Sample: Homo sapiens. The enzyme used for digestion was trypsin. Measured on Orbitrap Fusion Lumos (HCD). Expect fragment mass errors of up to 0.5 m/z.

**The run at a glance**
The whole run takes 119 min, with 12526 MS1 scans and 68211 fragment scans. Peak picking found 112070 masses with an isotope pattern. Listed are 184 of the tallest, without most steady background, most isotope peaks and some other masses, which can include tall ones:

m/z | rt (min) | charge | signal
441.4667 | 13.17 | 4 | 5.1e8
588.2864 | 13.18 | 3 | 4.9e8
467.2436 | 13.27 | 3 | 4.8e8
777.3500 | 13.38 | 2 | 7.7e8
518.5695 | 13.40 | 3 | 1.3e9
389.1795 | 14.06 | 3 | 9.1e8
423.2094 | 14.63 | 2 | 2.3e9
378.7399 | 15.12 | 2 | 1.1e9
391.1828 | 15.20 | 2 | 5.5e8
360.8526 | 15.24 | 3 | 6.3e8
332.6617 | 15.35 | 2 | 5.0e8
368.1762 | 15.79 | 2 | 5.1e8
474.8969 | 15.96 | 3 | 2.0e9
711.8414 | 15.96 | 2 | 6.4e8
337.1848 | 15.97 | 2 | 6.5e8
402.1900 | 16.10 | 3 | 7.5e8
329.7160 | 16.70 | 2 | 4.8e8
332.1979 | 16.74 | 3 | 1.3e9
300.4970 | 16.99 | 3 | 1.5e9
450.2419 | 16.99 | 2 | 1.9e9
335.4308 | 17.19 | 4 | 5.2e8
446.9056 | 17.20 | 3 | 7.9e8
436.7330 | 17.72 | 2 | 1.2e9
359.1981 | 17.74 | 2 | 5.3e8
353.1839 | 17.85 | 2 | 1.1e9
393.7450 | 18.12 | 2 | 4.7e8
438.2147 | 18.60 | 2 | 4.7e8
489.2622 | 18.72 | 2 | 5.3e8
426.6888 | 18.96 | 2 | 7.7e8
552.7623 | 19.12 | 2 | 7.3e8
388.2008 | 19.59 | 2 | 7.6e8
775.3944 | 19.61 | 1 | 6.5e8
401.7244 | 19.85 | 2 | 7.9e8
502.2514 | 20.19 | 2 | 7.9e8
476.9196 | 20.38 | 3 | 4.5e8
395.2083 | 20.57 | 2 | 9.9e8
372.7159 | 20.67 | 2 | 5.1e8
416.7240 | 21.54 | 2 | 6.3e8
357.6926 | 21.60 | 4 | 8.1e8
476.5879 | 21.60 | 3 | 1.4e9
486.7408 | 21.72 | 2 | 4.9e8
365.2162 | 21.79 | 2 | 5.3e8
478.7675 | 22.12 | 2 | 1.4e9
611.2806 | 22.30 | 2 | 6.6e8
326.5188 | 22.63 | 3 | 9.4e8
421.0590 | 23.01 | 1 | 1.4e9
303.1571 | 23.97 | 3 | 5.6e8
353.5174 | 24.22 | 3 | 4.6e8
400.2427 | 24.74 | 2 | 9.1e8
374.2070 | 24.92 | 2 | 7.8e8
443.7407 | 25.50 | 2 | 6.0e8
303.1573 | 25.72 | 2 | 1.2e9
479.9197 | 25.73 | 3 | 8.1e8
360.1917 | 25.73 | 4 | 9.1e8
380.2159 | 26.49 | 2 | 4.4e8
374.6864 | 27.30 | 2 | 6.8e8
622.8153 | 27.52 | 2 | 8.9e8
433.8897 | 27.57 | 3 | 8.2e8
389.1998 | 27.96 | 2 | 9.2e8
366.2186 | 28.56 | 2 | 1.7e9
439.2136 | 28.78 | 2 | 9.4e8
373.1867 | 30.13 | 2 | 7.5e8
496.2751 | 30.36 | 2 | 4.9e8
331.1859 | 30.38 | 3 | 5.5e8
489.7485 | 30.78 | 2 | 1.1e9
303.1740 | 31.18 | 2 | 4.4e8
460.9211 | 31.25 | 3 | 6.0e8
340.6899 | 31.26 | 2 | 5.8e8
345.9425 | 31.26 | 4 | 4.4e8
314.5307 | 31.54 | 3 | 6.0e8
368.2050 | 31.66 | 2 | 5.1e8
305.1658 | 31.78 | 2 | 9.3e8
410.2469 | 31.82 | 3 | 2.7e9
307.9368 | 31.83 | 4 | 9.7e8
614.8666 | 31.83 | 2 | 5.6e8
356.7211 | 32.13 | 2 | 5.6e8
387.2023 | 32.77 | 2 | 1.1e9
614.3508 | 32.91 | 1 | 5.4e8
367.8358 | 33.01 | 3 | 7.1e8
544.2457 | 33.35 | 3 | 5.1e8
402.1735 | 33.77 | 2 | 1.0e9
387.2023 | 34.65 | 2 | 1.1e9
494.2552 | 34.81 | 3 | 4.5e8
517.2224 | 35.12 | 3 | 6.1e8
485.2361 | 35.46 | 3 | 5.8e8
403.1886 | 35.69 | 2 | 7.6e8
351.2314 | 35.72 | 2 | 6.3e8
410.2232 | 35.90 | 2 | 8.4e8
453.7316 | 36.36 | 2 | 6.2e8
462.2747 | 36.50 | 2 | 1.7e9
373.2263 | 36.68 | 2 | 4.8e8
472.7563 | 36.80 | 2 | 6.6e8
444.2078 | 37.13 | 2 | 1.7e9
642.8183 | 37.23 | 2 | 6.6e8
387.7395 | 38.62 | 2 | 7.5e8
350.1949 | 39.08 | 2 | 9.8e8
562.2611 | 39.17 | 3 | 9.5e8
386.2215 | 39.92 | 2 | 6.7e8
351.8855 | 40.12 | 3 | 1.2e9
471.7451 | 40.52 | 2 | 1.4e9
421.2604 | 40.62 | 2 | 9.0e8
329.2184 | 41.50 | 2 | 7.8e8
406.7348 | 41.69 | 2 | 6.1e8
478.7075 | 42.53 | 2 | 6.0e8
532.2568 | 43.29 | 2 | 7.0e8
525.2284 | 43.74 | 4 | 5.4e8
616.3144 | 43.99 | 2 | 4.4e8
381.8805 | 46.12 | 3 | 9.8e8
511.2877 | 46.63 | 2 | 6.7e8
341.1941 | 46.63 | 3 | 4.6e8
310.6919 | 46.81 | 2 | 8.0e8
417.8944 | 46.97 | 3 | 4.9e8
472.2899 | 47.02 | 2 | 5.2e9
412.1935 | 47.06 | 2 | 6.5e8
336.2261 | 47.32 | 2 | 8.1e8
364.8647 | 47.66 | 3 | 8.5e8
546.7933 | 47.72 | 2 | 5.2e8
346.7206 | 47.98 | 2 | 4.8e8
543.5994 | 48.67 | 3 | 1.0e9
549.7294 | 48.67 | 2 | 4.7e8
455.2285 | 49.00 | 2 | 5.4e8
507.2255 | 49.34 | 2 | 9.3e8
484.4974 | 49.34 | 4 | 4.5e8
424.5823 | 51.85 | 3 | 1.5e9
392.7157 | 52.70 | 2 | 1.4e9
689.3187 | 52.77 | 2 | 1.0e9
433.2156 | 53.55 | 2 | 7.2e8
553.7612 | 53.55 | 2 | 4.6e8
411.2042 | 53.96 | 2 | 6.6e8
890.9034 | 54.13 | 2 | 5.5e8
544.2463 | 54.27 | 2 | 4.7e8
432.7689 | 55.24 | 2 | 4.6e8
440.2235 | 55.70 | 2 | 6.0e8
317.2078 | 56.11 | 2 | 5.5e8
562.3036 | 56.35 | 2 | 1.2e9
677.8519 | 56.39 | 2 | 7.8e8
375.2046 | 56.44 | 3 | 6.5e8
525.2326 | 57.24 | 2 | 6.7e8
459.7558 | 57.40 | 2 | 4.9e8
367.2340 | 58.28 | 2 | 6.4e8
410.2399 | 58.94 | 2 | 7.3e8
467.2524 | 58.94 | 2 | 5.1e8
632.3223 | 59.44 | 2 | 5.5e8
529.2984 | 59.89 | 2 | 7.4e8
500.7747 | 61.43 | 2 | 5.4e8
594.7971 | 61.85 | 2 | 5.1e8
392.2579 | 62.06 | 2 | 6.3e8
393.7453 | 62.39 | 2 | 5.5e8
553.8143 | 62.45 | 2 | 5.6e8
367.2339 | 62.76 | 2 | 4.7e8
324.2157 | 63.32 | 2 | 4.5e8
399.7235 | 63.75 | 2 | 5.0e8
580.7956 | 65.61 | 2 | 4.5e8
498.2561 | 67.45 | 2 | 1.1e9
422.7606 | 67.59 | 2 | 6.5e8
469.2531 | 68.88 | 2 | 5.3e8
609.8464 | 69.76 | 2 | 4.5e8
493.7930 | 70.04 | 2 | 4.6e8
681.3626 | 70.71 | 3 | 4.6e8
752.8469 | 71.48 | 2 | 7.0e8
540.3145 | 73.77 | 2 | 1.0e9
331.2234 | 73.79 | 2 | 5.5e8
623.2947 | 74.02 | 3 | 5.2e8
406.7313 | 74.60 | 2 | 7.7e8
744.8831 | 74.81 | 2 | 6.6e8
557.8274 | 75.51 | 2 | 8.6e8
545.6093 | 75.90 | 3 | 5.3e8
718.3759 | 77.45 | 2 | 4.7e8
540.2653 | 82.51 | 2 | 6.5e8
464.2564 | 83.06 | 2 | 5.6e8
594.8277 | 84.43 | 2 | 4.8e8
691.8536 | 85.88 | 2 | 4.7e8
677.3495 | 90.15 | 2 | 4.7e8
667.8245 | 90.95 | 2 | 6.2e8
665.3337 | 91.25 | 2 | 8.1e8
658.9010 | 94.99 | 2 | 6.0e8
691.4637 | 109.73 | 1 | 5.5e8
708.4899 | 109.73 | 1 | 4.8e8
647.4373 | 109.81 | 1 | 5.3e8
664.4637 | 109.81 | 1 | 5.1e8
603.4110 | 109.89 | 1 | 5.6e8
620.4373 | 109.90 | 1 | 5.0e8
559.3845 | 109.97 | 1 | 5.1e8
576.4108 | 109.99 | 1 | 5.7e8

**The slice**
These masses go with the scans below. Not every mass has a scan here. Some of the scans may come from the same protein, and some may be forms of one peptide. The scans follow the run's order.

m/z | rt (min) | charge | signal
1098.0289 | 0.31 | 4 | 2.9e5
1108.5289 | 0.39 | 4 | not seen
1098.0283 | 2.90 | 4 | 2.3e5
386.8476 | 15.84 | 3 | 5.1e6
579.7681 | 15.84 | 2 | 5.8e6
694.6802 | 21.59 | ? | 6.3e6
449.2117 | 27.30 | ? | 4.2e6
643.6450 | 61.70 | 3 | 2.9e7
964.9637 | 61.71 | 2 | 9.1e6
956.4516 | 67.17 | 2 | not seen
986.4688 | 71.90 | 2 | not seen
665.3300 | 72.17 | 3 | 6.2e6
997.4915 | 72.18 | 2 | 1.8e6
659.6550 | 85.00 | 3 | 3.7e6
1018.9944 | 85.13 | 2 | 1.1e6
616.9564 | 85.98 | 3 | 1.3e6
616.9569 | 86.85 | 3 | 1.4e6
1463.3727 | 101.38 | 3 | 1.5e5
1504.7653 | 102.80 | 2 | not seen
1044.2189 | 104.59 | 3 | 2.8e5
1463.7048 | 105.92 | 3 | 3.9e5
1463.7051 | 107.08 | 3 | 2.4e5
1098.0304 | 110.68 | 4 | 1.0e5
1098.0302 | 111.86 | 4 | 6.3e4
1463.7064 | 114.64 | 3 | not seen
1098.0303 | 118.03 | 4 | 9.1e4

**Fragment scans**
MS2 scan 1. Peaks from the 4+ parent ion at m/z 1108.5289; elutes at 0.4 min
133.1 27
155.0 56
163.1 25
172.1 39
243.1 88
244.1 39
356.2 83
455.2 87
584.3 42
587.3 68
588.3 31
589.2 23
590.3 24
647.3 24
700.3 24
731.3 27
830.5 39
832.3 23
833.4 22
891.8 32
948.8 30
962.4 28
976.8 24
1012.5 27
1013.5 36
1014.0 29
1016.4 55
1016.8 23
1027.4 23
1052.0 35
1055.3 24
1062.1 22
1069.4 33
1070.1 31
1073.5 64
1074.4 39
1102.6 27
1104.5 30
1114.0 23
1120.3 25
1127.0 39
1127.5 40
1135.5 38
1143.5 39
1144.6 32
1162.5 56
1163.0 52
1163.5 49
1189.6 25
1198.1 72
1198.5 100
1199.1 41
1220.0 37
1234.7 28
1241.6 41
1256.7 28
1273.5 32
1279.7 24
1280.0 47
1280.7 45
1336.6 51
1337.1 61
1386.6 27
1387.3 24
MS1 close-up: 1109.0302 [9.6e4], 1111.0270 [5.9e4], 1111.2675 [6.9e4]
Candidates: {"[Carbamyl]-QALVEFEDVLGAC[Carbamidomethyl]NAVNYAADNQIYIAGHPAFVNYSTSQK": "90%"}
Source protein: Heterogeneous nuclear ribonucleoprotein L (HNRNPL, P14866)
Peak labels:
1073.5 → y9
1241.6 → y11
1012.5 → y18^2
1127.0 → y20^2
1162.5 → y21^2
1198.5 → y22^2
1280.0 → y23^2
1337.1 → y24^2
1386.6 → y25^2
172.1 → b1
243.1 → b2
356.2 → b3
455.2 → b4
584.3 → b5
731.3 → b6
832.3 → a7
1189.6 → y22-NH3^2 or y22-H2O^2

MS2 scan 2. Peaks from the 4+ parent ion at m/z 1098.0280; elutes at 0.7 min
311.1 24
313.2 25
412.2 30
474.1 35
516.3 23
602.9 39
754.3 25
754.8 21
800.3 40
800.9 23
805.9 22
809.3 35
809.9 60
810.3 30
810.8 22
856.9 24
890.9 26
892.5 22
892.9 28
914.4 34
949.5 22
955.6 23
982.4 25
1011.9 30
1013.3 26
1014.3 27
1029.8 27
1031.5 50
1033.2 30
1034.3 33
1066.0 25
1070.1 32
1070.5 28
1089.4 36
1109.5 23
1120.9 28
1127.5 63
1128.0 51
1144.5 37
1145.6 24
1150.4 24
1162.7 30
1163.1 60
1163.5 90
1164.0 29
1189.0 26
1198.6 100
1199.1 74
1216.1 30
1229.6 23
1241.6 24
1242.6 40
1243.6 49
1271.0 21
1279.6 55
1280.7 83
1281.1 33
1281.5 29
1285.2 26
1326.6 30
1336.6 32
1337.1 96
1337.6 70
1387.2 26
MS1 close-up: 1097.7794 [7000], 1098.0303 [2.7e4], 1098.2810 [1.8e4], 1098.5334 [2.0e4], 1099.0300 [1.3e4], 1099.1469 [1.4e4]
Relative to scan 1, the neutral mass is about 42.00 Da lighter. Recurring here: that scan's y20^2, y22^2 and y24^2.
Candidates: {"QALVEFEDVLGAC[Carbamidomethyl]NAVNYAADNQIYIAGHPAFVN[Deamidated]YSTSQK": "55%", "QALVEFEDVLGAC[Carbamidomethyl]NAVNYAADNQIYIAGHPAFVNYSTSQ[Deamidated]K": "20%"}
Source protein: Heterogeneous nuclear ribonucleoprotein L (HNRNPL, P14866), if the peptide is right
Peak labels under the best match:
1242.6 → y11
754.3 → y14^2
892.5 → y16^2
1070.1 → y19^2
1127.5 → y20^2
1163.5 → y21^2
1198.6 → y22^2
1337.1 → y24^2
1326.6 → y36^3
313.2 → b3
412.2 → b4
1031.5 → b9
1144.5 → b10
1271.0 → y23-H2O^2
914.4 → b8-H2O
1013.3 → b9-H2O or y18^2

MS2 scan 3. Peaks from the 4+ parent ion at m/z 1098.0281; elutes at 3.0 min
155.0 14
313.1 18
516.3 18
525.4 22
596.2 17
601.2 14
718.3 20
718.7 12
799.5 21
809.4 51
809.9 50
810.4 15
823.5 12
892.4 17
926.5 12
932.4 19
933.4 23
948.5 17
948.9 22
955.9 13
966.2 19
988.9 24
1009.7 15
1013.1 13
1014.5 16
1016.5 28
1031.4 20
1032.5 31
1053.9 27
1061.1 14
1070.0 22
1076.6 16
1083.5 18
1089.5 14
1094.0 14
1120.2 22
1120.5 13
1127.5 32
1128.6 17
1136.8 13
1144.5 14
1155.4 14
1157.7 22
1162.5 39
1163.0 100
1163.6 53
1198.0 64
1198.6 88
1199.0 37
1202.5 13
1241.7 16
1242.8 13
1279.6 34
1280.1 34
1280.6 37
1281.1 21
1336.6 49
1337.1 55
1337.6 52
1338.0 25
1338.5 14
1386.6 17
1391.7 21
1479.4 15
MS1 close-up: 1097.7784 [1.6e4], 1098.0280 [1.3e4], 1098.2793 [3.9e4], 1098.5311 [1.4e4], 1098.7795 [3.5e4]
Candidates: {"QALVEFEDVLGAC[Carbamidomethyl]NAVNYAADN[Deamidated]QIYIAGHPAFVNYSTSQK": "35%", "QALVEFEDVLGAC[Carbamidomethyl]NAVNYAADNQ[Deamidated]IYIAGHPAFVNYSTSQK": "25%"}
Source protein: Heterogeneous nuclear ribonucleoprotein L (HNRNPL, P14866), if the peptide is right
Peak labels under the best match:
926.5 → y8
1241.7 → y11
718.3 → y13^2
1070.0 → y19^2
1127.5 → y20^2
1163.0 → y21^2
1198.6 → y22^2
1280.1 → y23^2
1337.1 → y24^2
1386.6 → y25^2
1479.4 → y27^2
1120.5 → y31^3
313.1 → b3
932.4 → b8
1031.4 → b9
1014.5 → b9-NH3
799.5 → b7-H2O or y22^3
809.4 → b15^2 or y7-H2O
948.5 → y17^2 or y26^3
1144.5 → y10 or b10
1242.8 → y11 iso1

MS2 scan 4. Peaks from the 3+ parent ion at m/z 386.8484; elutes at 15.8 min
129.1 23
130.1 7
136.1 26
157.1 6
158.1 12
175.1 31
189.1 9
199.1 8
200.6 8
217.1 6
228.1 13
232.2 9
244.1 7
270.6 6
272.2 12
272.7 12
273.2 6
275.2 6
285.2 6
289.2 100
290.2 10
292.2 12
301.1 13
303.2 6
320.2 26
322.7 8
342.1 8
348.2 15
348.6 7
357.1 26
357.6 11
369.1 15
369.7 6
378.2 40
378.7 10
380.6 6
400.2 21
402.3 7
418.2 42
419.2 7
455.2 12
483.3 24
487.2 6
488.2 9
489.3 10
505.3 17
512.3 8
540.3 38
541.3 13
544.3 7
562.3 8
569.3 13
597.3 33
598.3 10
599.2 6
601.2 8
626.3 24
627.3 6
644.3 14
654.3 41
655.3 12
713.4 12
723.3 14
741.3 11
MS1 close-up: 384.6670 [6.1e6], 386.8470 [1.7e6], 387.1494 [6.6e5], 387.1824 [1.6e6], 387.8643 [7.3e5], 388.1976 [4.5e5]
Candidates: {"RYYGGGSEGGR": "99%"}
Source protein: Heterogeneous nuclear ribonucleoprotein L (HNRNPL, P14866)
Peak labels:
175.1 → y1
232.2 → y2
289.2 → y3
418.2 → y4
505.3 → y5
562.3 → y6
320.2 → b2
483.3 → b3
540.3 → b4
270.6 → b4^2
597.3 → b5
654.3 → b6
741.3 → b7
157.1 → y1-H2O
158.1 → y1-NH3
272.2 → y3-NH3
400.2 → y4-H2O
487.2 → y5-H2O
244.1 → y5-H2O^2
544.3 → y6-H2O
303.2 → b2-NH3
723.3 → b7-H2O
129.1 → a1
292.2 → a2
512.3 → a4
455.2 → b9-H2O^2 or a3
136.1 → Imm-Y
419.2 → y4 iso1
541.3 → b4 iso1
598.3 → b5 iso1
655.3 → b6 iso1

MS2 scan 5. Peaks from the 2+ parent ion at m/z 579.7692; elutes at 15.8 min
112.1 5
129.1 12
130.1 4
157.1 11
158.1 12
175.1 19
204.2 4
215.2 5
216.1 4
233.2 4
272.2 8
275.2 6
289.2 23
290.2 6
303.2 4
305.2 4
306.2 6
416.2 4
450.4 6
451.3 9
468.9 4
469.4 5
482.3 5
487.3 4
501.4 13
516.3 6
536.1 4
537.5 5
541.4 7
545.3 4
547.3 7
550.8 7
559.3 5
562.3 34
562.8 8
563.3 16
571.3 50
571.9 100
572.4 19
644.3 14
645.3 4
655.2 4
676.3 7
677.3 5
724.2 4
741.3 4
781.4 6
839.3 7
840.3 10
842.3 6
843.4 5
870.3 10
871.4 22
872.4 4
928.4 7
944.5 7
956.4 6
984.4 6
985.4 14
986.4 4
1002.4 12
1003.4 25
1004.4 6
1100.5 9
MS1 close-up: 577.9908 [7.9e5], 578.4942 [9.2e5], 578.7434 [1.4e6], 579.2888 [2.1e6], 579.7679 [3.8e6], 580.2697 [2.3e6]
Same neutral mass as scan 4, in a different charge state and at about the same time. Recurring here: scan 4's b7, y1, y3 and y6.
Candidates: {"RYYGGGSEGGR": "99%"}
Source protein: Heterogeneous nuclear ribonucleoprotein L (HNRNPL, P14866)
Peak labels:
175.1 → y1
289.2 → y3
562.3 → y6
676.3 → y8
839.3 → y9
1002.4 → y10
741.3 → b7
870.3 → b8
157.1 → y1-H2O
158.1 → y1-NH3
215.2 → y2-NH3
272.2 → y3-NH3
487.3 → y5-H2O
545.3 → y6-NH3
985.4 → y10-NH3
303.2 → b2-NH3
129.1 → a1
956.4 → a10
986.4 → y10-NH3 iso1

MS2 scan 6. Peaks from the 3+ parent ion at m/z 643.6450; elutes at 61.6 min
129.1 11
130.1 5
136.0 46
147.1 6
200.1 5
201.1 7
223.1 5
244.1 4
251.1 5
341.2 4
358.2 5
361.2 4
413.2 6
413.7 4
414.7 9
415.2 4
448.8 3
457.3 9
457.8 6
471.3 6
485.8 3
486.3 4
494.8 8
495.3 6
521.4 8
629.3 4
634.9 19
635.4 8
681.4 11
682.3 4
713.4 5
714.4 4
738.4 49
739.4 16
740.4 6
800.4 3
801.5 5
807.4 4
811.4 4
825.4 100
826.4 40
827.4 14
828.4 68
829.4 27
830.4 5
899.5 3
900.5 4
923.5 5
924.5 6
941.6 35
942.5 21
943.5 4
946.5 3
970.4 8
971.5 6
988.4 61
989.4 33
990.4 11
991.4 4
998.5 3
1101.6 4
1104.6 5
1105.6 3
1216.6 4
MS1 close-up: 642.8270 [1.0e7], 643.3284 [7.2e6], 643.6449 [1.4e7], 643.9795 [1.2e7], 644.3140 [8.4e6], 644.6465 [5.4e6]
Candidates: {"AKASLNGADIYSGC[Carbamidomethyl]C[Carbamidomethyl]TLK": "99%"}
Source protein: Heterogeneous nuclear ribonucleoprotein L (HNRNPL, P14866)
Peak labels:
147.1 → y1
361.2 → y3
521.4 → y4
681.4 → y5
738.4 → y6
825.4 → y7
413.2 → y7^2
988.4 → y8
494.8 → y8^2
1101.6 → y9
1216.6 → y10
200.1 → b2
358.2 → b4
713.4 → b8
828.4 → b9
414.7 → b9^2
941.6 → b10
1104.6 → b11
129.1 → y1-H2O
807.4 → y7-H2O
970.4 → y8-H2O
811.4 → b9-NH3
923.5 → b10-H2O
924.5 → b10-NH3
136.0 → Imm-Y
682.3 → y5 iso1
739.4 → y6 iso1
826.4 → y7 iso1
829.4 → b9 iso1
942.5 → b10 iso1
989.4 → y8 iso1
1105.6 → b11 iso1

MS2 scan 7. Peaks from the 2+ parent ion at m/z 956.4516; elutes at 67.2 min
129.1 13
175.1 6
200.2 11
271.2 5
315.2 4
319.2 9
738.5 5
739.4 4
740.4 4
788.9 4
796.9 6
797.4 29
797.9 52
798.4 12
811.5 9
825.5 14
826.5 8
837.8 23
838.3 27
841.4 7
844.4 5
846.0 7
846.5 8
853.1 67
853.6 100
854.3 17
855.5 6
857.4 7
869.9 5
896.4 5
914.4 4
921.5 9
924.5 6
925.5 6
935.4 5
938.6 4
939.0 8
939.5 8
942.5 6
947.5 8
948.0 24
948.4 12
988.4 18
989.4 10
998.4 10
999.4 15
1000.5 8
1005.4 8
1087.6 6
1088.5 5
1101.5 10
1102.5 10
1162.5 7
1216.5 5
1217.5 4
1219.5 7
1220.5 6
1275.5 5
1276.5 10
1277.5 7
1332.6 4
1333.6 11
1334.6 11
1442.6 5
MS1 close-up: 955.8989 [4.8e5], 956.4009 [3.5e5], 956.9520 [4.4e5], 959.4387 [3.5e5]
Candidates: {"AKASLN[Ammonia-loss]GADIYSGC[Carbamidomethyl]C[Carbamidomethyl]TLK": "35%"}
Source protein: Heterogeneous nuclear ribonucleoprotein L (HNRNPL, P14866), if the peptide is right
Peak labels:
738.5 → y6
825.5 → y7
988.4 → y8
1101.5 → y9
1216.5 → y10
200.2 → b2
271.2 → b3
811.5 → b9
924.5 → b10
1087.6 → b11
129.1 → y1-H2O
896.4 → a10
947.5 → p-H2O^2
948.4 → p-NH3^2
826.5 → y7 iso1
989.4 → y8 iso1
1088.5 → b11 iso1
1217.5 → y10 iso1

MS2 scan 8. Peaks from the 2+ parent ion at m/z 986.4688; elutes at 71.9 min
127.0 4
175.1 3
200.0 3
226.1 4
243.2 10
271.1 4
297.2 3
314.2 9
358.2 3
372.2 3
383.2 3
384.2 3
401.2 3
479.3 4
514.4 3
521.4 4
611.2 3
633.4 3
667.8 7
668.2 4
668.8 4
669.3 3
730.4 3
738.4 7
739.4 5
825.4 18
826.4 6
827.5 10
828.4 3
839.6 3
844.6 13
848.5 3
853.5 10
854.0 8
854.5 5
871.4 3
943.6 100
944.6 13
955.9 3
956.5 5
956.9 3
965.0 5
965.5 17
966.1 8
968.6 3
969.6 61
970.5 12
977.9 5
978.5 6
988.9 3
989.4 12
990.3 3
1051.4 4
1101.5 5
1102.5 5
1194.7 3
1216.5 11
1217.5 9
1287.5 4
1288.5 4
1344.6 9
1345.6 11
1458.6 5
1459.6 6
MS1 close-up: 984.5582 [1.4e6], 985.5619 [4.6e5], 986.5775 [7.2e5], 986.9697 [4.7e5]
Against scan 6, the neutral mass is about 43.01 Da heavier. The peaks in common include scan 6's y4, y7, y9 and y10. Moved by the same mass: scan 6's b2 to 243.2, b4 to 401.2, b9 to 871.4.
Candidates: {"[Carbamyl]-AKASLNGADIYSGC[Carbamidomethyl]C[Carbamidomethyl]TLK": "60%", "AK[Carbamyl]ASLNGADIYSGC[Carbamidomethyl]C[Carbamidomethyl]TLK": "25%"}
Source protein: Heterogeneous nuclear ribonucleoprotein L (HNRNPL, P14866)
Peak labels under the best match:
521.4 → y4
825.4 → y7
1101.5 → y9
1216.5 → y10
1287.5 → y11
1344.6 → y12
1458.6 → y13
243.2 → b2
314.2 → b3
401.2 → b4
514.4 → b5
871.4 → b9
226.1 → b2-NH3
297.2 → b3-NH3
383.2 → b4-H2O
384.2 → b4-NH3
611.2 → b6-NH3
668.2 → b7-NH3
853.5 → b9-H2O
826.4 → y7 iso1
1217.5 → y10 iso1

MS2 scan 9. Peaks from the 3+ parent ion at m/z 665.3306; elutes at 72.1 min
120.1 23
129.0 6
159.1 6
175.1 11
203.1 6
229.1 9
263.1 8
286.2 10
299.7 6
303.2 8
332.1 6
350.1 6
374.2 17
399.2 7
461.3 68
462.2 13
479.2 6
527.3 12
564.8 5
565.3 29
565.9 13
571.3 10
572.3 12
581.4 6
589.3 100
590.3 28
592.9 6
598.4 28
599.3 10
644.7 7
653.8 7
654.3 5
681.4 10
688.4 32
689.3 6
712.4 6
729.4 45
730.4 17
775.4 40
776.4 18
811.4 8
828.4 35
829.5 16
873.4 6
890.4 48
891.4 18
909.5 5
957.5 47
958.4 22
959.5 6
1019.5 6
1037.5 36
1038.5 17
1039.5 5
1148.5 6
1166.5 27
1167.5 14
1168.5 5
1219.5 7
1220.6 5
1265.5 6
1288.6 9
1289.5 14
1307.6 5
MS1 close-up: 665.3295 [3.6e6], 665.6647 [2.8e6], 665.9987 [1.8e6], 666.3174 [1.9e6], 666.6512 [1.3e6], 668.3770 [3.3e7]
Candidates: {"KNGVQAMVEFDSVQSAQR": "99%"}
Source protein: Heterogeneous nuclear ribonucleoprotein L (HNRNPL, P14866)
Peak labels:
175.1 → y1
303.2 → y2
374.2 → y3
461.3 → y4
589.3 → y5
688.4 → y6
775.4 → y7
890.4 → y8
1037.5 → y9
1166.5 → y10
1265.5 → y11
399.2 → b4
527.3 → b5
598.4 → b6
299.7 → b6^2
729.4 → b7
828.4 → b8
957.5 → b9
479.2 → b9^2
1219.5 → b11
653.8 → b12^2
286.2 → y2-NH3
571.3 → y5-H2O
572.3 → y5-NH3
873.4 → y8-NH3
1148.5 → y10-H2O
581.4 → b6-NH3
712.4 → b7-NH3
1288.6 → b12-H2O
120.1 → Imm-F
462.2 → y4 iso1
590.3 → y5 iso1
599.3 → b6 iso1
689.3 → y6 iso1
730.4 → b7 iso1
776.4 → y7 iso1
829.5 → b8 iso1
891.4 → y8 iso1
958.4 → b9 iso1
1038.5 → y9 iso1
1167.5 → y10 iso1
1220.6 → b11 iso1

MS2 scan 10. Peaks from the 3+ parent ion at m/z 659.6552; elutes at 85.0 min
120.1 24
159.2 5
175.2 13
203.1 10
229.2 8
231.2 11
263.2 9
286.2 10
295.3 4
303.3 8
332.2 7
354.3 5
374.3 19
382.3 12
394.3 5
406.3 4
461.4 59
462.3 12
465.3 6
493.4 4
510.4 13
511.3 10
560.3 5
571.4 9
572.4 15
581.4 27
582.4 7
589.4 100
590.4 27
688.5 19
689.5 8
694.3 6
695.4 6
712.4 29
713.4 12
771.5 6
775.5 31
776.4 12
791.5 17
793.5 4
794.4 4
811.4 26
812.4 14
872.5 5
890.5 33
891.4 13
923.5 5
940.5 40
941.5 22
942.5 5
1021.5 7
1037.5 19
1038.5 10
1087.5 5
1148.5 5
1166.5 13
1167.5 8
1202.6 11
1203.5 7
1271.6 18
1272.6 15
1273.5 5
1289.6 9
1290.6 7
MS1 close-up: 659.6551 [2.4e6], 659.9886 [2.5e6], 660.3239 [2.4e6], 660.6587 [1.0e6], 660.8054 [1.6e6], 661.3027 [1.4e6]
Against scan 9, this peptide measures about 17.03 Da lighter. The peaks in common include that scan's y3, y4, y5, y6, y7, y8, y9 and y10. Moved by the same mass: that scan's b4 to 382.3, b6 to 581.4, b7 to 712.4, b8 to 811.4, b9 to 940.5.
Candidates: {"KN[Ammonia-loss]GVQAMVEFDSVQSAQR": "60%", "KNGVQ[Ammonia-loss]AMVEFDSVQSAQR": "10%"}
Source protein: Heterogeneous nuclear ribonucleoprotein L (HNRNPL, P14866), if the peptide is right
Peak labels under the best match:
175.2 → y1
303.3 → y2
374.3 → y3
461.4 → y4
231.2 → y4^2
589.4 → y5
295.3 → y5^2
688.5 → y6
775.5 → y7
890.5 → y8
1037.5 → y9
1166.5 → y10
382.3 → b4
581.4 → b6
712.4 → b7
811.4 → b8
406.3 → b8^2
940.5 → b9
1087.5 → b10
1202.6 → b11
1289.6 → b12
286.2 → y2-NH3
571.4 → y5-H2O
572.4 → y5-NH3
872.5 → y8-H2O
1148.5 → y10-H2O
493.4 → b5-NH3
694.3 → b7-H2O
923.5 → b9-NH3
354.3 → a4
510.4 → b5 or y9-H2O^2
120.1 → Imm-F
462.3 → y4 iso1
582.4 → b6 iso1
590.4 → y5 iso1
689.5 → y6 iso1
713.4 → b7 iso1
776.4 → y7 iso1
812.4 → b8 iso1
891.4 → y8 iso1
941.5 → b9 iso1
1038.5 → y9 iso1
1167.5 → y10 iso1
1203.5 → b11 iso1
1290.6 → b12 iso1

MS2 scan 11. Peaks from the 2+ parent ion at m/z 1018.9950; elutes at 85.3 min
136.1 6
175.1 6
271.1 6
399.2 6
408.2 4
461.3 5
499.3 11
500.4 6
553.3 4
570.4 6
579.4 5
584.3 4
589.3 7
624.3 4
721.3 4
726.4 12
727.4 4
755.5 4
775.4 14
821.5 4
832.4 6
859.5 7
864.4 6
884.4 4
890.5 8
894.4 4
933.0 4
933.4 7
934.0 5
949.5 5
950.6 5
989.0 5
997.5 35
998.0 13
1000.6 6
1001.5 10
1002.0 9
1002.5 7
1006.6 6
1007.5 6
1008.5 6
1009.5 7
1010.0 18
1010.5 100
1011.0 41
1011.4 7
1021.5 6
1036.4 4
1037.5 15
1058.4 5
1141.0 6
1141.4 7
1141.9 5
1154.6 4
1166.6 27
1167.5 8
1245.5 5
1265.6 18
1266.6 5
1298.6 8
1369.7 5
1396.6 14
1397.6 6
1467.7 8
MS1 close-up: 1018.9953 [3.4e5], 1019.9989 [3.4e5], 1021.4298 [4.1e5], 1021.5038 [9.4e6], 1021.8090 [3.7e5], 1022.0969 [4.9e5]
Candidates: {"K[Carbamyl]NGVQAMVEFDSVQSAQR": "45%", "[Carbamyl]-KNGVQAMVEFDSVQSAQR": "20%"}
Source protein: Heterogeneous nuclear ribonucleoprotein L (HNRNPL, P14866), if the peptide is right
Peak labels under the best match:
175.1 → y1
461.3 → y4
589.3 → y5
775.4 → y7
890.5 → y8
1037.5 → y9
1166.6 → y10
1265.6 → y11
1396.6 → y12
1467.7 → y13
933.4 → y17^2
570.4 → b5
1000.6 → b9
553.3 → b5-NH3
624.3 → b6-NH3
755.5 → b7-NH3
1010.0 → p-H2O^2
1167.5 → y10 iso1
1266.6 → y11 iso1
1397.6 → y12 iso1

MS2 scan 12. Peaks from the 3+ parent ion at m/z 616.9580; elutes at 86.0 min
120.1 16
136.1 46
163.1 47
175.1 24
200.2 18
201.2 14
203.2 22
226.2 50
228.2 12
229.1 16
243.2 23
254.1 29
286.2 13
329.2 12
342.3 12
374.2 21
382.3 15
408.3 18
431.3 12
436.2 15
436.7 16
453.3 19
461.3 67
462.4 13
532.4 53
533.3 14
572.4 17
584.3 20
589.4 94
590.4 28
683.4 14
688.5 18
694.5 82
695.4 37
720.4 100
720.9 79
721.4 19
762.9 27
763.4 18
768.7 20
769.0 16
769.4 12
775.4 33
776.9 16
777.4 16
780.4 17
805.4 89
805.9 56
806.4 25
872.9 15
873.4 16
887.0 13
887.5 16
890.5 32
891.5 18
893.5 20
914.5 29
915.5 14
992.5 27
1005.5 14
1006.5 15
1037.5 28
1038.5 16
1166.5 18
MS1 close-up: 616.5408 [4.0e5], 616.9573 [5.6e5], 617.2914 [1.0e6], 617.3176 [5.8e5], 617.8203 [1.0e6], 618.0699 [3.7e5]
Compared with scan 9, this peptide measures about 145.12 Da lighter. Recurring here: that scan's y3, y4, y5, y6, y7, y8, y9 and y10. Shifted by that mass: scan 9's b4 to 254.1 (b3 here), b5 to 382.3 (b4 here), b6 to 453.3 (b5 here), b8 to 683.4 (b7 here).
Candidates: {"N[Ammonia-loss]GVQAMVEFDSVQSAQR": "50%", "NGVQ[Ammonia-loss]AMVEFDSVQSAQR": "20%"}
Source protein: Heterogeneous nuclear ribonucleoprotein L (HNRNPL, P14866), if the peptide is right
Peak labels under the best match:
175.1 → y1
374.2 → y3
461.3 → y4
589.4 → y5
688.5 → y6
775.4 → y7
890.5 → y8
1037.5 → y9
1166.5 → y10
254.1 → b3
382.3 → b4
453.3 → b5
683.4 → b7
286.2 → y2-NH3
873.4 → y8-NH3
436.2 → b5-NH3
226.2 → a3
120.1 → Imm-F
462.4 → y4 iso1
590.4 → y5 iso1
891.5 → y8 iso1
1038.5 → y9 iso1

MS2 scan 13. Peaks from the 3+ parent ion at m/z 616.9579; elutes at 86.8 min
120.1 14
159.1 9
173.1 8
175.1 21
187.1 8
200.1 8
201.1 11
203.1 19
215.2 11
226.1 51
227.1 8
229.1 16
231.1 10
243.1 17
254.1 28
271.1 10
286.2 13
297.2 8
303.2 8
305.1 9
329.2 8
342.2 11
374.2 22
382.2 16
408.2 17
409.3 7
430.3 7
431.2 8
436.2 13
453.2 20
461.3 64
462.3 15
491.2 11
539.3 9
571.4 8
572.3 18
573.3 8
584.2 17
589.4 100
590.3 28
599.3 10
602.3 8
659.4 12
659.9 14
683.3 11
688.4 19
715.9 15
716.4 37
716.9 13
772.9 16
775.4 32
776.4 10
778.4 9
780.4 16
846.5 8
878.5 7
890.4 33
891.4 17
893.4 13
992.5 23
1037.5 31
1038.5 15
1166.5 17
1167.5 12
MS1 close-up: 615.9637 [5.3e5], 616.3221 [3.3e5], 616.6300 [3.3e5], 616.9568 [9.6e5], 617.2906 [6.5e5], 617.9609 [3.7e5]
Candidates: {"NGVQ[Ammonia-loss]AMVEFDSVQSAQR": "40%", "N[Ammonia-loss]GVQAMVEFDSVQSAQR": "35%"}
Source protein: Heterogeneous nuclear ribonucleoprotein L (HNRNPL, P14866), if the peptide is right
Peak labels under the best match:
175.1 → y1
303.2 → y2
374.2 → y3
461.3 → y4
231.1 → y4^2
589.4 → y5
688.4 → y6
775.4 → y7
890.4 → y8
1037.5 → y9
1166.5 → y10
271.1 → b3
382.2 → b4
453.2 → b5
584.2 → b6
683.3 → b7
286.2 → y2-NH3
254.1 → b3-NH3
436.2 → b5-NH3
243.1 → a3
572.3 → y5-NH3 or b11-H2O^2
120.1 → Imm-F
462.3 → y4 iso1
590.3 → y5 iso1
776.4 → y7 iso1
891.4 → y8 iso1
1038.5 → y9 iso1
1167.5 → y10 iso1

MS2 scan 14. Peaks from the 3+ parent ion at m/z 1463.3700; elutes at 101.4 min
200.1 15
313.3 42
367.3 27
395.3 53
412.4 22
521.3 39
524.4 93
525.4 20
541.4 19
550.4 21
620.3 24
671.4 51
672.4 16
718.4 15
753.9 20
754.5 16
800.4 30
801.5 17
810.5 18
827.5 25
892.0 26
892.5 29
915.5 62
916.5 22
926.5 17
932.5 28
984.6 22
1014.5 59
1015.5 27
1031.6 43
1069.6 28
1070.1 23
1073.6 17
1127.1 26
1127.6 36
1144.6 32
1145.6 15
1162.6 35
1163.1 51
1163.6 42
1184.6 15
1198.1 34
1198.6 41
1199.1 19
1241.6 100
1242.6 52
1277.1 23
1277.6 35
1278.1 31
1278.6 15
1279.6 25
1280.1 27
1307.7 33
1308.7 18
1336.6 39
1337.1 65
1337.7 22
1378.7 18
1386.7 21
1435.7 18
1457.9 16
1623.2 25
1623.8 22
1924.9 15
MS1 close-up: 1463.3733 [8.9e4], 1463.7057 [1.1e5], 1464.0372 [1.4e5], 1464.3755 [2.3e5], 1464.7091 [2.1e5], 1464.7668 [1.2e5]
Relative to scan 1, the neutral mass is about 43.00 Da lighter. Shared peaks include that scan's y9, y11, y20^2, y21^2, y22^2, y23^2, y24^2 and y25^2. Shifted by that mass: that scan's b2 to 200.1, b3 to 313.3, b4 to 412.4, b5 to 541.4.
Candidates: {"QALVEFEDVLGAC[Carbamidomethyl]NAVNYAADNQIYIAGHPAFVNYSTSQK": "99%"}
Source protein: Heterogeneous nuclear ribonucleoprotein L (HNRNPL, P14866)
Peak labels:
550.4 → y5
827.5 → y7
926.5 → y8
1073.6 → y9
1241.6 → y11
1378.7 → y12
1435.7 → y13
718.4 → y13^2
753.9 → y14^2
892.0 → y16^2
1069.6 → y19^2
1127.1 → y20^2
1162.6 → y21^2
1198.1 → y22^2
1280.1 → y23^2
1337.1 → y24^2
1386.7 → y25^2
200.1 → b2
313.3 → b3
412.4 → b4
541.4 → b5
932.5 → b8
1031.6 → b9
395.3 → b4-NH3
800.4 → b7-NH3
915.5 → b8-NH3
1014.5 → b9-NH3
1184.6 → b11-NH3
810.5 → y15^2 or y7-NH3
1144.6 → y10 or b10
1623.2 → y30^2 or b30^2
801.5 → b7-NH3 iso1
916.5 → b8-NH3 iso1
1015.5 → b9-NH3 iso1
1242.6 → y11 iso1

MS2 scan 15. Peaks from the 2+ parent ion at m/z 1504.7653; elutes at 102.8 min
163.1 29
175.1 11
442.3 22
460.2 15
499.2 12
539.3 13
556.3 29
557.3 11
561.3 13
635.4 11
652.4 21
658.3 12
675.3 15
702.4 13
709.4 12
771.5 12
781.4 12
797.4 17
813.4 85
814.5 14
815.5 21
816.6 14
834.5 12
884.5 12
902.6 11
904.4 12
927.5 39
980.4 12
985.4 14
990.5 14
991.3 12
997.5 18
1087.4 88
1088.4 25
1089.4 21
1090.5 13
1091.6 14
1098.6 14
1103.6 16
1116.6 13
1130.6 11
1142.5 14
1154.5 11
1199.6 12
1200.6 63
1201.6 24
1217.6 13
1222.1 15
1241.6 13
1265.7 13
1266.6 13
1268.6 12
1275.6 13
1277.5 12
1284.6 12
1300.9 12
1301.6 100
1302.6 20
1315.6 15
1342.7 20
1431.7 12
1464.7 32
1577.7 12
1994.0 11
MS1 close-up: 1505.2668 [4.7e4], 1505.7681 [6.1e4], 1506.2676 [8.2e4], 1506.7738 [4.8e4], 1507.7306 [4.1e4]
Candidates: {"TILNPIYSITTDVLYTIC[Carbamidomethyl]NPC[Carbamidomethyl]GPVQR": "99%"}
Source protein: Heterogeneous nuclear ribonucleoprotein L (HNRNPL, P14866)
Peak labels:
175.1 → y1
499.2 → y4
556.3 → y5
813.4 → y7
927.5 → y8
1087.4 → y9
1200.6 → y10
1301.6 → y11
1464.7 → y12
1577.7 → y13
1994.0 → y17
442.3 → b4
539.3 → b5
652.4 → b6
815.5 → b7
902.6 → b8
1116.6 → b10
1217.6 → b11
1431.7 → b13
635.4 → b6-NH3
797.4 → b7-H2O
884.5 → b8-H2O
997.5 → b9-H2O
1098.6 → b10-H2O
1199.6 → b11-H2O
1315.6 → b12-NH3
557.3 → y5 iso1
814.5 → y7 iso1
816.6 → b7 iso1
1088.4 → y9 iso1
1201.6 → y10 iso1
1302.6 → y11 iso1

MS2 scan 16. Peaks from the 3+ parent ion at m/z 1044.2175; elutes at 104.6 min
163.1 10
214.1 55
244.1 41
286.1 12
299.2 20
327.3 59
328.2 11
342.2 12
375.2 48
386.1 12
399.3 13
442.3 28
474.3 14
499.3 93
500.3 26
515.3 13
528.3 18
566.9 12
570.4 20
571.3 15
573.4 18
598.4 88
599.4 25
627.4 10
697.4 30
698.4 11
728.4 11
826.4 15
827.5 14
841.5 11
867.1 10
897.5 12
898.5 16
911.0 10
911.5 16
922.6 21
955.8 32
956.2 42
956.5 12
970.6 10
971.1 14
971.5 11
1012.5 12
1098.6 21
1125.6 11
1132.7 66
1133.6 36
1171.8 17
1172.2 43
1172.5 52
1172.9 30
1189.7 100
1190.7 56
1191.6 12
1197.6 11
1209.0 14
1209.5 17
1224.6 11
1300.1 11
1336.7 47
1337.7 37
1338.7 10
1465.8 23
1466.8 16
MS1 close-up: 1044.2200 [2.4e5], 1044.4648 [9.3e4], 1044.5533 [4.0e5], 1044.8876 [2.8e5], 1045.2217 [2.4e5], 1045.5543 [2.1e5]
Candidates: {"[Carbamyl]-GLIDGVVEADLVEALQEFGPISYVVVMPK": "90%"}
Source protein: Heterogeneous nuclear ribonucleoprotein L (HNRNPL, P14866)
Peak labels:
244.1 → y2
375.2 → y3
474.3 → y4
573.4 → y5
922.6 → y8
1132.7 → y10
566.9 → y10^2
1189.7 → y11
1336.7 → y12
1465.8 → y13
214.1 → b2
327.3 → b3
442.3 → b4
499.3 → b5
598.4 → b6
697.4 → b7
826.4 → b8
897.5 → b9
1012.5 → b10
1125.6 → b11
1224.6 → b12
971.5 → b18^2
299.2 → a3
570.4 → a6
500.3 → b5 iso1
599.4 → b6 iso1
698.4 → b7 iso1
1133.6 → y10 iso1
1190.7 → y11 iso1
1337.7 → y12 iso1
1466.8 → y13 iso1

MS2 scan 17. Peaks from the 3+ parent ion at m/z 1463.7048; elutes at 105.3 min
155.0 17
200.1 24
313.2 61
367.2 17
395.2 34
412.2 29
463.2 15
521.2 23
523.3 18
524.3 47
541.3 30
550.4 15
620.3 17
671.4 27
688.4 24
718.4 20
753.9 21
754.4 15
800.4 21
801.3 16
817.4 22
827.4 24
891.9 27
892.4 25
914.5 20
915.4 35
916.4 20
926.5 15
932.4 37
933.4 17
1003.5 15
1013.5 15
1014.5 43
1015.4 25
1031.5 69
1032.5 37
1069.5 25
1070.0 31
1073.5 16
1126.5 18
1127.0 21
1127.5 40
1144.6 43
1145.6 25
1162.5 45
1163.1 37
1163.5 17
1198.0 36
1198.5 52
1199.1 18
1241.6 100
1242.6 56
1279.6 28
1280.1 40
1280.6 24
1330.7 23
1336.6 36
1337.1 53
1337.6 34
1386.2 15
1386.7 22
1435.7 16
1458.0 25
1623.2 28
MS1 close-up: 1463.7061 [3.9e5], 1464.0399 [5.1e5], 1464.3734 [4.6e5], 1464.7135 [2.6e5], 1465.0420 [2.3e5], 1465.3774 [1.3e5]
Candidates: {"QALVEFEDVLGAC[Carbamidomethyl]NAVNYAADNQIYIAGHPAFVNYSTSQK as its M+1 isotope": "70%", "QALVEFEDVLGAC[Carbamidomethyl]NAVN[Deamidated]YAADNQIYIAGHPAFVNYSTSQK": "10%", "QALVEFEDVLGAC[Carbamidomethyl]N[Deamidated]AVNYAADNQIYIAGHPAFVNYSTSQK": "5%"}
Source protein: Heterogeneous nuclear ribonucleoprotein L (HNRNPL, P14866)
Peak labels under the best match:
463.2 → y4
550.4 → y5
827.4 → y7
926.5 → y8
1073.5 → y9
1241.6 → y11
1435.7 → y13
718.4 → y13^2
753.9 → y14^2
892.4 → y16^2
1070.0 → y19^2
1127.0 → y20^2
1162.5 → y21^2
1198.5 → y22^2
1280.1 → y23^2
1337.1 → y24^2
1386.7 → y25^2
200.1 → b2
313.2 → b3
412.2 → b4
541.3 → b5
688.4 → b6
817.4 → b7
932.4 → b8
1031.5 → b9
523.3 → b5-H2O
524.3 → b5-NH3
671.4 → b6-NH3
800.4 → b7-NH3
914.5 → b8-H2O
915.4 → b8-NH3
1013.5 → b9-H2O
1014.5 → b9-NH3
1003.5 → a9
1144.6 → y10 or b10
1623.2 → y30^2 or b30^2
916.4 → b8-NH3 iso1
933.4 → b8 iso1
1015.4 → b9-NH3 iso1
1032.5 → b9 iso1
1242.6 → y11 iso1

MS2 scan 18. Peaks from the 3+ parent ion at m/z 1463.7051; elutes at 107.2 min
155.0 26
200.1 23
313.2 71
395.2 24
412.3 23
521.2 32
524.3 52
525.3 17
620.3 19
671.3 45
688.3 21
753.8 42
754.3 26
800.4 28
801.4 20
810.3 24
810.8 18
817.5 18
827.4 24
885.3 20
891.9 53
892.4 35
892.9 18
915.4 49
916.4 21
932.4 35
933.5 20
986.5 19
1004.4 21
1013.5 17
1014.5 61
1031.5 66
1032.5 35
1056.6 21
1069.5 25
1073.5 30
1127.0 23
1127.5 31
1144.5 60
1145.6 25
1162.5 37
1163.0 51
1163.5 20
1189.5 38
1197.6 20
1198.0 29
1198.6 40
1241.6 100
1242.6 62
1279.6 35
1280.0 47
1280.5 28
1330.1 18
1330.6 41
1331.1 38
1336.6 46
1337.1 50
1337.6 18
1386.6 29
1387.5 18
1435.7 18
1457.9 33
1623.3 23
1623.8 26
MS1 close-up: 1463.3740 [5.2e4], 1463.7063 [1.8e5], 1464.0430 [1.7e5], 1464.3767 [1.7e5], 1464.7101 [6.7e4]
Candidates: {"QALVEFEDVLGAC[Carbamidomethyl]NAVNYAADNQIYIAGHPAFVNYSTSQK as its M+1 isotope": "45%", "QALVEFEDVLGAC[Carbamidomethyl]NAVN[Deamidated]YAADNQIYIAGHPAFVNYSTSQK": "35%", "QALVEFEDVLGAC[Carbamidomethyl]N[Deamidated]AVNYAADNQIYIAGHPAFVNYSTSQK": "5%"}
Source protein: Heterogeneous nuclear ribonucleoprotein L (HNRNPL, P14866)
Peak labels under the best match:
827.4 → y7
1073.5 → y9
1241.6 → y11
1435.7 → y13
753.8 → y14^2
1069.5 → y19^2
1127.0 → y20^2
1163.0 → y21^2
1198.6 → y22^2
1280.0 → y23^2
1337.1 → y24^2
1386.6 → y25^2
986.5 → y27^3
200.1 → b2
313.2 → b3
412.3 → b4
688.3 → b6
817.5 → b7
932.4 → b8
1031.5 → b9
395.2 → b4-NH3
671.3 → b6-NH3
915.4 → b8-NH3
1013.5 → b9-H2O
1014.5 → b9-NH3
810.3 → y7-NH3 or y15^2
1144.5 → y10 or b10
916.4 → b8-NH3 iso1
933.5 → b8 iso1
1032.5 → b9 iso1
1242.6 → y11 iso1

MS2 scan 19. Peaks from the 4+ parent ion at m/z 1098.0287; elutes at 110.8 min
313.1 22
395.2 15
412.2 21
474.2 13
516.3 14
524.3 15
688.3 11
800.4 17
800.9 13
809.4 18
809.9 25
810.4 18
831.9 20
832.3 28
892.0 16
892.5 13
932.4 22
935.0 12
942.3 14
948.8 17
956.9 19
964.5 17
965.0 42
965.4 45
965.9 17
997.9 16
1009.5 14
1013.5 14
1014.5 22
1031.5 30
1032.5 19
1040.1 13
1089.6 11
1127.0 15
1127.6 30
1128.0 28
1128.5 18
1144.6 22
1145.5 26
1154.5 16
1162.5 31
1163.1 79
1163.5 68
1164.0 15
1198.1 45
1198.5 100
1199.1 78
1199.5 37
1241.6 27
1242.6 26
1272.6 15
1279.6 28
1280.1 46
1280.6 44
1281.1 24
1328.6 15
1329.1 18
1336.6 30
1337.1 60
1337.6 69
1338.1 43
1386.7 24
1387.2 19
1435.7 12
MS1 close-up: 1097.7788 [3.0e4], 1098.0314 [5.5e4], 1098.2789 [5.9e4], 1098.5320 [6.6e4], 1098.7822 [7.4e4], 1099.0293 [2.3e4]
Candidates: {"QALVEFEDVLGAC[Carbamidomethyl]NAVNYAADNQIYIAGHPAFVNYSTSQK as its M+1 isotope": "50%", "QALVEFEDVLGAC[Carbamidomethyl]NAVN[Deamidated]YAADNQIYIAGHPAFVNYSTSQK": "15%", "QALVEFEDVLGAC[Carbamidomethyl]NAVNYAADN[Deamidated]QIYIAGHPAFVNYSTSQK": "10%", "QALVEFEDVLGAC[Carbamidomethyl]N[Deamidated]AVNYAADNQIYIAGHPAFVNYSTSQK": "10%"}
Source protein: Heterogeneous nuclear ribonucleoprotein L (HNRNPL, P14866)
Peak labels under the best match:
1241.6 → y11
1435.7 → y13
1127.0 → y20^2
1163.1 → y21^2
1198.5 → y22^2
1280.1 → y23^2
1337.1 → y24^2
313.1 → b3
412.2 → b4
688.3 → b6
932.4 → b8
1031.5 → b9
1272.6 → b12
395.2 → b4-NH3
524.3 → b5-NH3
800.4 → b7-NH3
1013.5 → b9-H2O
1014.5 → b9-NH3
809.4 → y7-H2O or b15^2
810.4 → y7-NH3 or y15^2
1144.6 → y10 or b10
1032.5 → b9 iso1
1242.6 → y11 iso1

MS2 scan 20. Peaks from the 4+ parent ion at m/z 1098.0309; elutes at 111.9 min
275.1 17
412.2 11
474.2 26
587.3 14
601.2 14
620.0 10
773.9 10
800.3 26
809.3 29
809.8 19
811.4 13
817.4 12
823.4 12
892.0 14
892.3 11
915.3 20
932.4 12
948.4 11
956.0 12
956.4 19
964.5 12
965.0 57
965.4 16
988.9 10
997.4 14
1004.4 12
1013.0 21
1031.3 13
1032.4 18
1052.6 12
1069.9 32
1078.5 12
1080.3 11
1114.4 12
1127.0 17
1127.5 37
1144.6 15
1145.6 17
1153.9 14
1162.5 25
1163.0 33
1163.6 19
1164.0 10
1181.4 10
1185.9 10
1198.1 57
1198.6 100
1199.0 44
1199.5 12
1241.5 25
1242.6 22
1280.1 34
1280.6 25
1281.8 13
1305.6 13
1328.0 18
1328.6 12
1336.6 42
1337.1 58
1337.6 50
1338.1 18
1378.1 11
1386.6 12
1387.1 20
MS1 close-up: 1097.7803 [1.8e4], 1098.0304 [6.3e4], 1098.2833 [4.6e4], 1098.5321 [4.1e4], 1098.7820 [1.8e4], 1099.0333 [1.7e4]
Candidates: {"QALVEFEDVLGAC[Carbamidomethyl]NAVNYAADNQIYIAGHPAFVNYSTSQK as its M+1 isotope": "50%", "QALVEFEDVLGAC[Carbamidomethyl]NAVNYAADNQIYIAGHPAFVN[Deamidated]YSTSQK": "15%", "QALVEFEDVLGAC[Carbamidomethyl]NAVNYAADN[Deamidated]QIYIAGHPAFVNYSTSQK": "10%", "QALVEFEDVLGAC[Carbamidomethyl]NAVNYAADNQ[Deamidated]IYIAGHPAFVNYSTSQK": "5%"}
Source protein: Heterogeneous nuclear ribonucleoprotein L (HNRNPL, P14866)
Peak labels under the best match:
275.1 → y2
1241.5 → y11
1069.9 → y19^2
1127.0 → y20^2
1163.0 → y21^2
1198.6 → y22^2
1280.1 → y23^2
1337.1 → y24^2
1386.6 → y25^2
412.2 → b4
817.4 → b7
932.4 → b8
1031.3 → b9
800.3 → b7-NH3
809.3 → y7-H2O or b15^2
948.4 → y26^3 or y17^2
1144.6 → y10 or b10
1242.6 → y11 iso1

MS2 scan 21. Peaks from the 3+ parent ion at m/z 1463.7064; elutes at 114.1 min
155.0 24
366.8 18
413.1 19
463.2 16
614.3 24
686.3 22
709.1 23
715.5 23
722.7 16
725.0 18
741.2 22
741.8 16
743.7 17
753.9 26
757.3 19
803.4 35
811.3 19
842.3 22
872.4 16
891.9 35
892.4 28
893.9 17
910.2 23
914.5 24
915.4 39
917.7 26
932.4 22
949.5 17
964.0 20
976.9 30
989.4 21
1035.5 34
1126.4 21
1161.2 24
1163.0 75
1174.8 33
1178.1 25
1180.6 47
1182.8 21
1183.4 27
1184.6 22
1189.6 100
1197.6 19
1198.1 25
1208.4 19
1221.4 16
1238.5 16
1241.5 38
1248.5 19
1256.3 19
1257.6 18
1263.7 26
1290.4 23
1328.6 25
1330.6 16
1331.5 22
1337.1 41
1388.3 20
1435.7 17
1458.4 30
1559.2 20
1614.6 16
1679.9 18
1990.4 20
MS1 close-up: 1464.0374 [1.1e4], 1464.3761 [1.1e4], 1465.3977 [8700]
Candidates: {"QALVEFEDVLGAC[Carbamidomethyl]NAVNYAADNQIYIAGHPAFVNYSTSQK as its M+1 isotope": "20%", "QALVEFEDVLGAC[Carbamidomethyl]NAVN[Deamidated]YAADNQIYIAGHPAFVNYSTSQK": "15%", "QALVEFEDVLGAC[Carbamidomethyl]NAVNYAADN[Deamidated]QIYIAGHPAFVNYSTSQK": "10%", "QALVEFEDVLGAC[Carbamidomethyl]NAVNYAADNQ[Deamidated]IYIAGHPAFVNYSTSQK": "5%"}
Source protein: Heterogeneous nuclear ribonucleoprotein L (HNRNPL, P14866), if the peptide is right
Peak labels under the best match:
463.2 → y4
1241.5 → y11
1435.7 → y13
753.9 → y14^2
1163.0 → y21^2
1198.1 → y22^2
1337.1 → y24^2
932.4 → b8
1183.4 → b22^2
914.5 → b8-H2O
915.4 → b8-NH3
891.9 → y16^2 or y24^3
1189.6 → y22-H2O^2 or y22-NH3^2

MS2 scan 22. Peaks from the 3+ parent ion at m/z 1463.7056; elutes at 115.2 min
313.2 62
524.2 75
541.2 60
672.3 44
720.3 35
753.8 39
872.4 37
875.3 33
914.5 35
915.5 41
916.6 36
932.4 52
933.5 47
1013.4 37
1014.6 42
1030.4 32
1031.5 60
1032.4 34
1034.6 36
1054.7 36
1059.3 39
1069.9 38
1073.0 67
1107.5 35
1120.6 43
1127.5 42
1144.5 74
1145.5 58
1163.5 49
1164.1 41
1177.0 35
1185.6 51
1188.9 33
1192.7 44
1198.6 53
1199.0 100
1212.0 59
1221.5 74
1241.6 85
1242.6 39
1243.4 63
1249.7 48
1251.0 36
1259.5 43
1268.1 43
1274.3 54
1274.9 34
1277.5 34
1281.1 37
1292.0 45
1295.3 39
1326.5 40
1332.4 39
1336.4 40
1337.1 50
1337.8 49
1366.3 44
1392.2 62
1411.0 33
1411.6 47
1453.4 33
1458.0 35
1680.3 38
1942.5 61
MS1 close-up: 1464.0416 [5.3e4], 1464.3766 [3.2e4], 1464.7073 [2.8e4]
Candidates: {"QALVEFEDVLGAC[Carbamidomethyl]NAVNYAADNQIYIAGHPAFVNYSTSQK as its M+1 isotope": "50%", "QALVEFEDVLGAC[Carbamidomethyl]NAVNYAADN[Deamidated]QIYIAGHPAFVNYSTSQK": "25%"}
Source protein: Heterogeneous nuclear ribonucleoprotein L (HNRNPL, P14866), if the peptide is right
Peak labels under the best match:
1241.6 → y11
1337.1 → y24^2
1326.5 → y36^3
313.2 → b3
541.2 → b5
932.4 → b8
1031.5 → b9
1013.4 → b9-H2O
1144.5 → y10 or b10
1032.4 → b9 iso1
1242.6 → y11 iso1

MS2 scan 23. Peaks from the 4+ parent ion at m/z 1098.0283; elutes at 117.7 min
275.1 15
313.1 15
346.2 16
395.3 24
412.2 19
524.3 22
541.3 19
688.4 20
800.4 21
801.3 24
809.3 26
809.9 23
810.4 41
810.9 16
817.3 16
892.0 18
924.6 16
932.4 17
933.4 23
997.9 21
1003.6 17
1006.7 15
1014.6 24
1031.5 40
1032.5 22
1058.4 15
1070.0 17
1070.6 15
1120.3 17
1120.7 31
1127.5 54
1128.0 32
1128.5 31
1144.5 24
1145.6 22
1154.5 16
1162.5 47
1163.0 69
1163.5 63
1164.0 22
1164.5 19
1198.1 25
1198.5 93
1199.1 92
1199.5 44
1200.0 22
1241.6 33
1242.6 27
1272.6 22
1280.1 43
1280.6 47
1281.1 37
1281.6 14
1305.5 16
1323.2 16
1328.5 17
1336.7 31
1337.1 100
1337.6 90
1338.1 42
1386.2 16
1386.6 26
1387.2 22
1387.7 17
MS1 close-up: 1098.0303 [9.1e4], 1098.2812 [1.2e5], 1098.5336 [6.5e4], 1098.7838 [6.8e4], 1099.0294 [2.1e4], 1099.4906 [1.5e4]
Candidates: {"QALVEFEDVLGAC[Carbamidomethyl]NAVNYAADN[Deamidated]QIYIAGHPAFVNYSTSQK": "45%", "QALVEFEDVLGAC[Carbamidomethyl]NAVNYAADNQIYIAGHPAFVN[Deamidated]YSTSQK": "20%", "QALVEFEDVLGAC[Carbamidomethyl]NAVNYAADNQ[Deamidated]IYIAGHPAFVNYSTSQK": "15%", "QALVEFEDVLGAC[Carbamidomethyl]NAVNYAADNQIYIAGHPAFVNYSTSQK as its M+1 isotope": "5%"}
Source protein: Heterogeneous nuclear ribonucleoprotein L (HNRNPL, P14866)
Peak labels under the best match:
275.1 → y2
1241.6 → y11
1070.0 → y19^2
1127.5 → y20^2
1163.0 → y21^2
1198.5 → y22^2
1280.1 → y23^2
1337.1 → y24^2
1386.6 → y25^2
1120.3 → y31^3
313.1 → b3
412.2 → b4
541.3 → b5
688.4 → b6
817.3 → b7
932.4 → b8
1031.5 → b9
1272.6 → b12
395.3 → b4-NH3
524.3 → b5-NH3
800.4 → b7-NH3
1014.6 → b9-NH3
809.3 → y7-H2O or b15^2
810.4 → y15^2 or y7-NH3
892.0 → y16^2 or y24^3
1144.5 → y10 or b10
1032.5 → b9 iso1
1242.6 → y11 iso1

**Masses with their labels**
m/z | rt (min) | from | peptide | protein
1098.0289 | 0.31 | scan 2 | QALVEFEDVLGAC[Carbamidomethyl]NAVNYAADNQIYIAGHPAFVN[Deamidated]YSTSQK (uncertain) | HNRNPL, if the peptide is right
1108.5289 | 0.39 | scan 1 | [Carbamyl]-QALVEFEDVLGAC[Carbamidomethyl]NAVNYAADNQIYIAGHPAFVNYSTSQK | HNRNPL
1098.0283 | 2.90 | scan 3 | QALVEFEDVLGAC[Carbamidomethyl]NAVNYAADN[Deamidated]QIYIAGHPAFVNYSTSQK (only a guess) | HNRNPL, if the peptide is right
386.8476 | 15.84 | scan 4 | RYYGGGSEGGR | HNRNPL
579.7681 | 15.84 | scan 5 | RYYGGGSEGGR | HNRNPL
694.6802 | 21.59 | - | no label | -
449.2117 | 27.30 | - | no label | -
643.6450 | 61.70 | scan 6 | AKASLNGADIYSGC[Carbamidomethyl]C[Carbamidomethyl]TLK | HNRNPL
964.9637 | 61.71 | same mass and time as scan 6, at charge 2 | AKASLNGADIYSGC[Carbamidomethyl]C[Carbamidomethyl]TLK | HNRNPL
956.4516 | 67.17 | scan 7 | AKASLN[Ammonia-loss]GADIYSGC[Carbamidomethyl]C[Carbamidomethyl]TLK (only a guess) | HNRNPL, if the peptide is right
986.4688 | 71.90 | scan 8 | [Carbamyl]-AKASLNGADIYSGC[Carbamidomethyl]C[Carbamidomethyl]TLK (site uncertain) | HNRNPL
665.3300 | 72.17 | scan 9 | KNGVQAMVEFDSVQSAQR | HNRNPL
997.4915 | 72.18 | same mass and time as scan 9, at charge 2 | KNGVQAMVEFDSVQSAQR | HNRNPL
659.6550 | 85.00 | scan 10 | KN[Ammonia-loss]GVQAMVEFDSVQSAQR (uncertain) | HNRNPL, if the peptide is right
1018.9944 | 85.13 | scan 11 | K[Carbamyl]NGVQAMVEFDSVQSAQR (only a guess) | HNRNPL, if the peptide is right
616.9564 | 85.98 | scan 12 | N[Ammonia-loss]GVQAMVEFDSVQSAQR (uncertain) | HNRNPL, if the peptide is right
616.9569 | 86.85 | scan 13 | NGVQ[Ammonia-loss]AMVEFDSVQSAQR (only a guess) | HNRNPL, if the peptide is right
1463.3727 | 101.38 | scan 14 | QALVEFEDVLGAC[Carbamidomethyl]NAVNYAADNQIYIAGHPAFVNYSTSQK | HNRNPL
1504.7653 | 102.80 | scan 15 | TILNPIYSITTDVLYTIC[Carbamidomethyl]NPC[Carbamidomethyl]GPVQR | HNRNPL
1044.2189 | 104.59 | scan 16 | [Carbamyl]-GLIDGVVEADLVEALQEFGPISYVVVMPK | HNRNPL
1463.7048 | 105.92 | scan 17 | QALVEFEDVLGAC[Carbamidomethyl]NAVNYAADNQIYIAGHPAFVNYSTSQK as its M+1 isotope (modification uncertain) | HNRNPL
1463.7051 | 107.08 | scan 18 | QALVEFEDVLGAC[Carbamidomethyl]NAVNYAADNQIYIAGHPAFVNYSTSQK as its M+1 isotope (modification uncertain) | HNRNPL
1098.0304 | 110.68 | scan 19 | QALVEFEDVLGAC[Carbamidomethyl]NAVNYAADNQIYIAGHPAFVNYSTSQK as its M+1 isotope (modification uncertain) | HNRNPL
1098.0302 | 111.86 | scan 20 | QALVEFEDVLGAC[Carbamidomethyl]NAVNYAADNQIYIAGHPAFVNYSTSQK as its M+1 isotope (modification uncertain) | HNRNPL
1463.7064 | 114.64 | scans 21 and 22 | QALVEFEDVLGAC[Carbamidomethyl]NAVNYAADNQIYIAGHPAFVNYSTSQK as its M+1 isotope (only a guess) | HNRNPL, if the peptide is right
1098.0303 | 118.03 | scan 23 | QALVEFEDVLGAC[Carbamidomethyl]NAVNYAADN[Deamidated]QIYIAGHPAFVNYSTSQK (modification uncertain) | HNRNPL

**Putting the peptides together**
- Scans 1, 4, 5, 6, 8, 9, 14, 15, 16, 17, 18, 19, 20 and 23: 6 peptides of Heterogeneous nuclear ribonucleoprotein L (HNRNPL, P14866). These scans cover residues 46-56, 108-136, 139-178, 198-223 and 229-264 of its 589 residues. Scans 2, 3, 7, 10, 11, 12, 13, 21 and 22 may belong here too.